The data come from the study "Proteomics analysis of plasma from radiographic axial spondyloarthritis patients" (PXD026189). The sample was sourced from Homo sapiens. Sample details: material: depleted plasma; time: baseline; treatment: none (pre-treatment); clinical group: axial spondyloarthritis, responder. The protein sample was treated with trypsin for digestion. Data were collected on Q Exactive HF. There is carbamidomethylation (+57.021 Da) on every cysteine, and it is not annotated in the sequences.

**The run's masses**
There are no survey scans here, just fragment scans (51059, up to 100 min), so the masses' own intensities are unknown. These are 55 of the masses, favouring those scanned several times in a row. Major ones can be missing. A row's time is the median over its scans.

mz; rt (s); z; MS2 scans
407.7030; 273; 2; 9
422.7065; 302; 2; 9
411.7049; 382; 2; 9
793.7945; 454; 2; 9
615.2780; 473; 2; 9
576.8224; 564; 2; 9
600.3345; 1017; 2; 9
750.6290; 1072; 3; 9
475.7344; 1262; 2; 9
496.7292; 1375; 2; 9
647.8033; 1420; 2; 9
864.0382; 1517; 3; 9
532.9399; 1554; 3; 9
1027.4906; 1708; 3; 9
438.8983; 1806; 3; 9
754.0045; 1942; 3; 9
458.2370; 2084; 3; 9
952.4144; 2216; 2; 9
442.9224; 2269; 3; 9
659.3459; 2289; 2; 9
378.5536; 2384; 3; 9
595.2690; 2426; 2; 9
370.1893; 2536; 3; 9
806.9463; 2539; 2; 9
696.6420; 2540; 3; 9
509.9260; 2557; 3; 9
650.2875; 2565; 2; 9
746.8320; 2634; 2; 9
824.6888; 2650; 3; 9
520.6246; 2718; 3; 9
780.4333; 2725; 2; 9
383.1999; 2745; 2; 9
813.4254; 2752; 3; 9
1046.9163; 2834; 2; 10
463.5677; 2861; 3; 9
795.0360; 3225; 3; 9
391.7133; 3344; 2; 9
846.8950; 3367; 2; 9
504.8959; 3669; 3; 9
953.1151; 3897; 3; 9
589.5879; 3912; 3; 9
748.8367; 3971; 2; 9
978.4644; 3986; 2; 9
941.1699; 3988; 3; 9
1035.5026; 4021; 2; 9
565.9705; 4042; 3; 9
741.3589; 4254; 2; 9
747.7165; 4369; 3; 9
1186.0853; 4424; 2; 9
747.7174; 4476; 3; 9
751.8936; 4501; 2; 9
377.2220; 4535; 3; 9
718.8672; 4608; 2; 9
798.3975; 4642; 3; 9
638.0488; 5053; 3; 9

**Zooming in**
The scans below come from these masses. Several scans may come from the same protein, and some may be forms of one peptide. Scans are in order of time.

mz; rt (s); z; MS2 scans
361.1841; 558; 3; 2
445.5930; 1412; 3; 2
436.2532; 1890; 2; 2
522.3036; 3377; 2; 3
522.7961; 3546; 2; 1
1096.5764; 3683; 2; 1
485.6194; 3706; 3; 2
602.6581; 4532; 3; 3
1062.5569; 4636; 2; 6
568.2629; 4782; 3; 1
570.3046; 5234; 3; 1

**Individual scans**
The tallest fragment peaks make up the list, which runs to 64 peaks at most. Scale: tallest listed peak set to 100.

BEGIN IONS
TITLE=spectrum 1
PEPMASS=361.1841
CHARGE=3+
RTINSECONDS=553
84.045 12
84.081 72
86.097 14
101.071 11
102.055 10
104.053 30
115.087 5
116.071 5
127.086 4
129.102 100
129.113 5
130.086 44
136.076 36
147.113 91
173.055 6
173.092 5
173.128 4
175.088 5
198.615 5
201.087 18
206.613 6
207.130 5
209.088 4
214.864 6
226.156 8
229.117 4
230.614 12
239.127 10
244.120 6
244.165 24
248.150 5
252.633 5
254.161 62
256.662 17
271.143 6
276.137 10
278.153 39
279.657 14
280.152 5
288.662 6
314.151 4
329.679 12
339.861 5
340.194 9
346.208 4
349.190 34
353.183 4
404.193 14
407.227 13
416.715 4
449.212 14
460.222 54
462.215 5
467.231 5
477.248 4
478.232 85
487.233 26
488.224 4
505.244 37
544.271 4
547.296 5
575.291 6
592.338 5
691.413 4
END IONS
Assignments:
| m/z | ion |
|---|---|
| 84.045 | immonium E-H2O |
| 84.081 | immonium K-NH3 |
| 101.071 | immonium Q |
| 102.055 | immonium E |
| 104.053 | immonium M |
| 129.102 | y_1-H2O |
| 130.086 | y_1-NH3 |
| 147.113 | y_1 |
| 173.092 | internal-EA-CO |
| 201.087 | internal-EA |
| 229.117 | internal-VE |
| 230.614 | y_4-H2O++ |
| 244.120 | b_4-H2O++ |
| 276.137 | b_2 |
| 278.153 | y_2 |
| 280.152 | y_5-H2O++ |
| 340.194 | b_3-CH4SO |
| 349.190 | y_3 |
| 404.193 | b_3 |
| 460.222 | y_4-H2O |
| 477.248 | a_4 |
| 478.232 | y_4 |
| 487.233 | b_4-H2O |
| 505.244 | b_4 |
Candidate peptides:
- M(+15.99)KQTVEAMK, 99%
Protein: Inter-alpha-trypsin inhibitor heavy chain H2 (ITIH2, P19823)

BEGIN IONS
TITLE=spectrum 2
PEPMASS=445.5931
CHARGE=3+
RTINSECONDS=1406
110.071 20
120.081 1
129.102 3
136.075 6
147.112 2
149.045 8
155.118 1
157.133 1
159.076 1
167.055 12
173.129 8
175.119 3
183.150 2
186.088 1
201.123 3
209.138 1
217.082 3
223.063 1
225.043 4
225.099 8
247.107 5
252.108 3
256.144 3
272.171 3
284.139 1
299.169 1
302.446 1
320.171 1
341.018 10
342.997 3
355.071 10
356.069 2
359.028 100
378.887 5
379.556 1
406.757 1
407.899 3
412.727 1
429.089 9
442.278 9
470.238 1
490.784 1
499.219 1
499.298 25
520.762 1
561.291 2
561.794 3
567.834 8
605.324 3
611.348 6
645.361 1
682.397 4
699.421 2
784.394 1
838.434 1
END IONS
Assignments:
| m/z | ion |
|---|---|
| 110.071 | immonium H |
| 173.129 | a_2 |
| 175.119 | y_1 |
| 201.123 | b_2 |
| 272.171 | y_2 |
| 299.169 | internal-NAI |
| 320.171 | b_3-H2O |
| 378.887 | y_10+++ |
| 406.757 | y_7++ |
| 407.899 | y_11+++ |
| 442.278 | y_8++ |
| 490.784 | y_9-NH3++ |
| 499.298 | y_9++ |
| 567.834 | y_10++ |
| 611.348 | y_11++ |
| 682.397 | y_6-NH3 |
| 699.421 | y_6 |
Candidate peptides:
- LSHNAIASLRPR, 99%
Protein: Insulin-like growth factor-binding protein complex acid labile subunit (IGFALS, P35858)

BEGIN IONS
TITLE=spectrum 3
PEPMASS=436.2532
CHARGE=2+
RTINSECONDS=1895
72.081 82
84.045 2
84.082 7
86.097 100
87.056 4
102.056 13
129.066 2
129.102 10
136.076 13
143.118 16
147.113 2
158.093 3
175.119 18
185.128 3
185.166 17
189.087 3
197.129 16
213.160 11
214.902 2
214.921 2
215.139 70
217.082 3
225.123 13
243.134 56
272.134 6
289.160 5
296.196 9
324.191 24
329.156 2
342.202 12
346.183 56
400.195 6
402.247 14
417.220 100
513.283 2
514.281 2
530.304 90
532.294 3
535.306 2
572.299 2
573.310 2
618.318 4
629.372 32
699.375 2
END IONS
Assignments:
| m/z | ion |
|---|---|
| 72.081 | immonium V |
| 84.045 | immonium E-H2O |
| 86.097 | immonium L/I |
| 87.056 | immonium N |
| 102.056 | a_1 |
| 129.066 | internal-AG |
| 158.093 | y_1-NH3 |
| 175.119 | y_1 |
| 185.128 | internal-LA |
| 185.166 | internal-LV-CO |
| 213.160 | internal-LV |
| 215.139 | a_2 |
| 225.123 | b_2-H2O |
| 243.134 | b_2 |
| 272.134 | y_2-NH3 |
| 289.160 | y_2 |
| 324.191 | b_3-H2O |
| 329.156 | y_3-NH3 |
| 342.202 | b_3 |
| 346.183 | y_3 |
| 400.195 | y_4-NH3 |
| 417.220 | y_4 |
| 530.304 | y_5 |
| 629.372 | y_6 |
Candidate peptides:
- ELVLAGNR, 99%
Protein: Insulin-like growth factor-binding protein complex acid labile subunit (IGFALS, P35858)

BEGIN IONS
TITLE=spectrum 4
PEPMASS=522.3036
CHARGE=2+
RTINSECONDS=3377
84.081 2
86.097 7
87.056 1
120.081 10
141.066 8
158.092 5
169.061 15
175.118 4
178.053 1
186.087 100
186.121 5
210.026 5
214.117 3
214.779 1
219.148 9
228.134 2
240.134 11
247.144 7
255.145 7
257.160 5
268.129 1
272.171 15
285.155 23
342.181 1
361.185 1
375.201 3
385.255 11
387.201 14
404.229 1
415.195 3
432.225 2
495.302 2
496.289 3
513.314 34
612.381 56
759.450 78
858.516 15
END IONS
Assignments:
| m/z | ion |
|---|---|
| 86.097 | immonium L/I |
| 87.056 | immonium N |
| 120.081 | immonium F |
| 158.092 | a_2 |
| 169.061 | b_2-NH3 |
| 175.118 | y_1 |
| 186.087 | b_2 |
| 214.117 | internal-NV |
| 219.148 | internal-VF-CO |
| 228.134 | internal-VQ |
| 247.144 | internal-VF |
| 255.145 | y_2-NH3 |
| 257.160 | y_4++ |
| 268.129 | b_3-NH3 |
| 272.171 | y_2 |
| 285.155 | b_3 |
| 361.185 | internal-NVF |
| 375.201 | internal-FVQ |
| 385.255 | y_3 |
| 404.229 | a_4 |
| 415.195 | b_4-NH3 |
| 432.225 | b_4 |
| 495.302 | y_4-H2O |
| 496.289 | y_4-NH3 |
| 513.314 | y_4 |
| 612.381 | y_5 |
| 759.450 | y_6 |
| 858.516 | y_7 |
Candidate peptides:
- ANVFVQLPR, 99%
Protein: Insulin-like growth factor-binding protein complex acid labile subunit (IGFALS, P35858)

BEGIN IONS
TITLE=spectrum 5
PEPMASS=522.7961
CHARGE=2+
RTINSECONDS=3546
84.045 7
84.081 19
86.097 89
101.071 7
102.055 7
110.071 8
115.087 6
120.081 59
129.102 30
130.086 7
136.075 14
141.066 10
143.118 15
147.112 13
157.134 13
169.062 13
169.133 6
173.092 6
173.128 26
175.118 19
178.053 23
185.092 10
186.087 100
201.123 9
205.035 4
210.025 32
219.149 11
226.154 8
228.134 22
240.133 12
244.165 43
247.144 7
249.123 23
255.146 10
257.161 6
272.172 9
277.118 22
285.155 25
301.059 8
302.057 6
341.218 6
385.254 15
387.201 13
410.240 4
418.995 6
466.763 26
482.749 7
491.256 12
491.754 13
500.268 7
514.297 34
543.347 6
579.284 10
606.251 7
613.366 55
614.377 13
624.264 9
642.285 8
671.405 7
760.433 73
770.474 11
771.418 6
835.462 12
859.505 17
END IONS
Relative to scan 4, this peptide measures about 0.99 Da heavier. Shared peaks include that scan's b_2, b_3, y_1, y_2 and y_3. Shifted by that mass: scan 4's y_4 to 514.297, y_5 to 613.366, y_6 to 760.433, y_7 to 859.505.
Assignments:
| m/z | ion |
|---|---|
| 86.097 | immonium L/I |
| 120.081 | immonium F |
| 169.062 | b_2-NH3 |
| 175.118 | y_1 |
| 186.087 | b_2 |
| 219.149 | internal-VF-CO |
| 247.144 | internal-VF |
| 255.146 | y_2-NH3 |
| 257.161 | a_3 |
| 272.172 | y_2 |
| 285.155 | b_3 |
| 385.254 | y_3 |
| 514.297 | y_4 |
| 613.366 | y_5 |
| 760.433 | y_6 |
| 859.505 | y_7 |
Candidate peptides:
- ANVFVQ(+0.98)LPR, 99%
Protein: Insulin-like growth factor-binding protein complex acid labile subunit (IGFALS, P35858)

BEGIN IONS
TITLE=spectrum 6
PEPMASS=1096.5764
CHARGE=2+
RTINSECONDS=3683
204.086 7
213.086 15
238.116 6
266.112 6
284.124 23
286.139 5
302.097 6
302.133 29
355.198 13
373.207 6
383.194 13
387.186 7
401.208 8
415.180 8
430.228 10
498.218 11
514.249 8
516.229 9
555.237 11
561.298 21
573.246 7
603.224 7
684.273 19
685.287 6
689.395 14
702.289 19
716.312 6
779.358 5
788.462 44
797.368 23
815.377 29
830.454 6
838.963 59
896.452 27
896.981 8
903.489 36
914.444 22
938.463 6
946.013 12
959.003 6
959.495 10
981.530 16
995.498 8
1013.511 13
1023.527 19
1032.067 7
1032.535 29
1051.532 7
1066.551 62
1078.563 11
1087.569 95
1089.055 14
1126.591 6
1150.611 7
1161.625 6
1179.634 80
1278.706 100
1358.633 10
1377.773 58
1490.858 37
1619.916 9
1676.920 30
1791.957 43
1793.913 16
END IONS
Assignments:
| m/z | ion |
|---|---|
| 213.086 | b_2-H2O |
| 284.124 | b_3-H2O |
| 286.139 | internal-AVD |
| 302.097 | internal-DGE |
| 302.133 | b_3 |
| 373.207 | a_4 |
| 383.194 | b_4-H2O |
| 387.186 | y_3-H2O |
| 401.208 | b_4 |
| 415.180 | internal-DGEL |
| 498.218 | b_5-H2O |
| 516.229 | b_5 |
| 555.237 | b_6-H2O |
| 561.298 | y_4 |
| 573.246 | b_6 |
| 689.395 | y_5 |
| 702.289 | b_7 |
| 788.462 | y_6 |
| 797.368 | b_8-H2O |
| 815.377 | b_8 |
| 830.454 | y_14-NH3++ |
| 838.963 | y_14++ |
| 903.489 | y_7 |
| 914.444 | b_9 |
| 946.013 | y_16++ |
| 959.003 | b_17++ |
| 981.530 | y_17++ |
| 995.498 | b_10-H2O |
| 1013.511 | b_10 |
| 1023.527 | b_18++ |
| 1066.551 | y_8 |
| 1087.569 | precursor-H2O++ |
| 1126.591 | b_11 |
| 1161.625 | y_9-H2O |
| 1179.634 | y_9 |
| 1278.706 | y_10 |
| 1377.773 | y_11 |
| 1490.858 | y_12 |
| 1676.920 | y_14 |
| 1791.957 | y_15 |
Candidate peptides:
- ETAVDGELVVLYDVKREEK, 99%
Protein: Inter-alpha-trypsin inhibitor heavy chain H2 (ITIH2, P19823)

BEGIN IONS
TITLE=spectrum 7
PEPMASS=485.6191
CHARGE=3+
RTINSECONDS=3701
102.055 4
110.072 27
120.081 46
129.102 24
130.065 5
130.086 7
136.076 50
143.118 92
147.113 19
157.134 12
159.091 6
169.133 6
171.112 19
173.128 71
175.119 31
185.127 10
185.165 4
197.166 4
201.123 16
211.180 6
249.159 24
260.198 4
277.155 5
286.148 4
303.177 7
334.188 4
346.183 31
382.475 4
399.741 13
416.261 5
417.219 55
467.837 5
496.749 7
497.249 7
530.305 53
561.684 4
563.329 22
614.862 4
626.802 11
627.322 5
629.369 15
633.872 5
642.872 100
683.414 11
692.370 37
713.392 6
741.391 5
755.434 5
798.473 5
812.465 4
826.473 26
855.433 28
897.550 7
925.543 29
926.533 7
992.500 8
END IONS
Against scan 3, this peptide measures about 583.34 Da heavier. Recurring here: scan 3's y_1, y_3, y_4, y_5 and y_6. Shifted by that mass: that scan's b_2 to 826.473 (b_8 here), b_3 to 925.543 (b_9 here).
Assignments:
| m/z | ion |
|---|---|
| 102.055 | immonium E |
| 143.118 | a_2 |
| 157.134 | internal-LA-CO |
| 171.112 | b_2 |
| 175.119 | y_1 |
| 185.127 | internal-LA |
| 286.148 | internal-RE |
| 346.183 | y_3 |
| 417.219 | y_4 |
| 530.305 | y_5 |
| 629.369 | y_6 |
| 633.872 | y_12-H2O++ |
| 642.872 | y_12++ |
| 713.392 | b_7 |
| 826.473 | b_8 |
| 897.550 | a_9 |
| 925.543 | b_9 |
Candidate peptides:
- GLGSLRELVLAGNR, 99%
Protein: Insulin-like growth factor-binding protein complex acid labile subunit (IGFALS, P35858)
Probable second peptide in the scan: SLM(+15.99)LHYEFLQR (3+), giving b_2 201.123, y_2 303.177, y_3 416.261, y_4 563.329, y_5 692.370, y_6 855.433

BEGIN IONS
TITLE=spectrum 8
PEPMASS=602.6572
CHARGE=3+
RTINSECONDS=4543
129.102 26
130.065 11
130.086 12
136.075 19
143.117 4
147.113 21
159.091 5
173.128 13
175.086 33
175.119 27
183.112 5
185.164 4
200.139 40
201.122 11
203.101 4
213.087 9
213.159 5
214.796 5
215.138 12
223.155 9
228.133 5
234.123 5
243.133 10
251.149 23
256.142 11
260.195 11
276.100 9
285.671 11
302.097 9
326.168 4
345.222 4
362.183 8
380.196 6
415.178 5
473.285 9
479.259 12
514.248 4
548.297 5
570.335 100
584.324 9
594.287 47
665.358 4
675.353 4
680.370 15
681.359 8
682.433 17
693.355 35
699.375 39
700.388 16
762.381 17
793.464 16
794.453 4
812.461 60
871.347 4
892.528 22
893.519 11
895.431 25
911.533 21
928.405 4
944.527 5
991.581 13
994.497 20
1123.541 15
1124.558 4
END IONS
Assignments:
| m/z | ion |
|---|---|
| 159.091 | immonium W |
| 175.119 | y_1 |
| 185.164 | internal-VI-CO |
| 213.159 | internal-VI |
| 215.138 | internal-LE-CO |
| 223.155 | a_2 |
| 243.133 | internal-LE |
| 251.149 | b_2 |
| 285.671 | y_5++ |
| 345.222 | y_3 |
| 362.183 | b_3-H2O |
| 380.196 | b_3 |
| 473.285 | y_4 |
| 479.259 | b_4 |
| 548.297 | y_9-H2O++ |
| 570.335 | y_5 |
| 594.287 | b_5 |
| 665.358 | a_6 |
| 675.353 | b_6-H2O |
| 681.359 | y_6-H2O |
| 693.355 | b_6 |
| 699.375 | y_6 |
| 794.453 | y_7-H2O |
| 812.461 | y_7 |
| 893.519 | y_8-H2O |
| 895.431 | b_7 |
| 911.533 | y_8 |
| 994.497 | b_8 |
Candidate peptides:
- HLEVDVW(+15.99)VIEPQGLR, 90%
Protein: Inter-alpha-trypsin inhibitor heavy chain H2 (ITIH2, P19823)

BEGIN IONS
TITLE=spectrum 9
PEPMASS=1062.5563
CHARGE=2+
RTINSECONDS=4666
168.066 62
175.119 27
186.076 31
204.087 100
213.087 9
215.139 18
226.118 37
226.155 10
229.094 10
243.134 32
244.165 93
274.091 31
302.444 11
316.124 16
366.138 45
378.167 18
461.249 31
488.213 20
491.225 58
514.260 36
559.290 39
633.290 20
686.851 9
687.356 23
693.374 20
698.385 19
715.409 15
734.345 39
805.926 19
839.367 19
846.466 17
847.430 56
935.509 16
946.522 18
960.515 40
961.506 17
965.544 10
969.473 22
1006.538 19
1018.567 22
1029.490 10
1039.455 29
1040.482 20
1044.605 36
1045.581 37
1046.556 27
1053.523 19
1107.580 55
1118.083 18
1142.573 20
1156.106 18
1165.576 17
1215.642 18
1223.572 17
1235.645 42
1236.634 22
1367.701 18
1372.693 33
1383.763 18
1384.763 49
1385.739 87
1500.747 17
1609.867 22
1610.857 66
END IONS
Assignments:
| m/z | ion |
|---|---|
| 226.155 | y_2-H2O |
| 244.165 | y_2 |
| 316.124 | internal-NNS |
| 514.260 | b_5 |
| 693.374 | y_12++ |
| 805.926 | y_14++ |
| 846.466 | y_7 |
| 1044.605 | y_9 |
| 1367.701 | y_12-H2O |
| 1385.739 | y_12 |
| 1610.857 | y_14 |
Candidate peptides:
- VVNNSPQPQ(+0.98)N(+0.98)VVFDVQIPK, 35%
- VVNNSPQPQN(+0.98)VVFDVQ(+0.98)IPK, 15%
- VVNNSPQPQ(+0.98)NVVFDVQ(+0.98)IPK, 5%
The site of the modification is ambiguous.
Protein: Inter-alpha-trypsin inhibitor heavy chain H2 (ITIH2, P19823), if the peptide is right

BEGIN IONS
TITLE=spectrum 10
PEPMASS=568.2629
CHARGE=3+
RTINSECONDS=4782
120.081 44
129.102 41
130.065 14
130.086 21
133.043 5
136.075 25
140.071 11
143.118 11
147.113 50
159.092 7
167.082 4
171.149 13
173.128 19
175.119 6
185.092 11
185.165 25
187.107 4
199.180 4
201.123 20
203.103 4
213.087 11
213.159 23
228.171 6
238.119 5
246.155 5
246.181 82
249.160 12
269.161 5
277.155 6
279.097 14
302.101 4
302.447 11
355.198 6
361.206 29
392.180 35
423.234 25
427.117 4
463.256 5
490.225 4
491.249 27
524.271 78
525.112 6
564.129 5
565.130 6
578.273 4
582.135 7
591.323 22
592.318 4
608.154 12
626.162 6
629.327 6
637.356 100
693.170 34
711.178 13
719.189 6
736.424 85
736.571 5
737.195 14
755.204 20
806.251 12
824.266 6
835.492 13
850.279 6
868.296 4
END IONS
Assignments:
| m/z | ion |
|---|---|
| 129.102 | y_1-H2O |
| 130.086 | y_1-NH3 |
| 136.075 | immonium Y |
| 147.113 | y_1 |
| 185.165 | internal-LV-CO |
| 203.103 | a_2 |
| 213.087 | b_2-H2O |
| 213.159 | internal-LV |
| 228.171 | y_2-H2O |
| 246.181 | y_2 |
| 249.160 | internal-LY-CO |
| 277.155 | internal-LY |
| 279.097 | internal-YD |
| 361.206 | y_3 |
| 392.180 | internal-LYD |
| 491.249 | internal-VLYD |
| 524.271 | y_4 |
| 608.154 | b_6-H2O |
| 626.162 | b_6 |
| 637.356 | y_5 |
| 736.424 | y_6 |
| 737.195 | b_7-H2O |
| 755.204 | b_7 |
| 835.492 | y_7 |
| 850.279 | b_8-H2O |
| 868.296 | b_8 |
Candidate peptides:
- ETAVDGELVVLYDVK plus an iron(III) ion in place of three protons (+52.911 Da), site not determined, 90%
Protein: Inter-alpha-trypsin inhibitor heavy chain H2 (ITIH2, P19823)

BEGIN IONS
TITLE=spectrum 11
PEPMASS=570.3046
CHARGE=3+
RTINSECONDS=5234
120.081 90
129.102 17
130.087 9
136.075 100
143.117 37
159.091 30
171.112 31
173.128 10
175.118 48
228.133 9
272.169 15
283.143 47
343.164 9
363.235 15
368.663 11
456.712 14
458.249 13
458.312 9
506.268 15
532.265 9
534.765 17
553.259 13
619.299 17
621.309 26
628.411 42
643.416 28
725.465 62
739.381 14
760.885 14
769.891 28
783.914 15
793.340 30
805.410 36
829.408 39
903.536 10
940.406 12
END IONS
Assignments:
| m/z | ion |
|---|---|
| 120.081 | immonium F |
| 143.117 | a_2 |
| 171.112 | b_2 |
| 175.118 | y_1 |
| 228.133 | b_3 |
| 363.235 | y_7++ |
| 458.312 | y_4 |
| 619.299 | y_11-H2O++ |
| 628.411 | y_6 |
| 725.465 | y_7 |
| 760.885 | y_14-H2O++ |
| 769.891 | y_14++ |
| 805.410 | y_15++ |
Candidate peptides:
- VAGLLEDTFPGLLGLR, carrying a potassium ion in place of a proton (+37.956 Da) at an undetermined site, 90%
Protein: Insulin-like growth factor-binding protein complex acid labile subunit (IGFALS, P35858)

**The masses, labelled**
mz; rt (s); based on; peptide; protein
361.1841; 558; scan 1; M(+15.99)KQTVEAMK; ITIH2
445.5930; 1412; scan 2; LSHNAIASLRPR; IGFALS
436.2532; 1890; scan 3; ELVLAGNR; IGFALS
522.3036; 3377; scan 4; ANVFVQLPR; IGFALS
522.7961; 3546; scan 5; ANVFVQ(+0.98)LPR; IGFALS
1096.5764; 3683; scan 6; ETAVDGELVVLYDVKREEK; ITIH2
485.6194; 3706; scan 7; GLGSLRELVLAGNR; IGFALS
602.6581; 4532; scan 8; HLEVDVW(+15.99)VIEPQGLR; ITIH2
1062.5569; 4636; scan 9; VVNNSPQPQ(+0.98)N(+0.98)VVFDVQIPK (only a guess); ITIH2, if the peptide is right
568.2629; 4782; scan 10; ETAVDGELVVLYDVK and an iron(III) ion in place of three protons (+52.911 Da), position not fixed by the fragments; ITIH2
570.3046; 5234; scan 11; VAGLLEDTFPGLLGLR, carrying a potassium ion in place of a proton (+37.956 Da) at an undetermined site; IGFALS

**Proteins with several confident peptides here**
- Scans 1, 6, 8 and 10: 4 peptides of Inter-alpha-trypsin inhibitor heavy chain H2 (ITIH2, P19823). These scans cover residues 208-222, 266-284 and 326-334 of its 946 residues. Scan 9 may belong here too.
- Scans 2, 3, 4, 5, 7 and 11: 5 peptides of Insulin-like growth factor-binding protein complex acid labile subunit (IGFALS, P35858). These scans cover residues 192-205, 235-243, 278-293 and 297-308 of its 605 residues.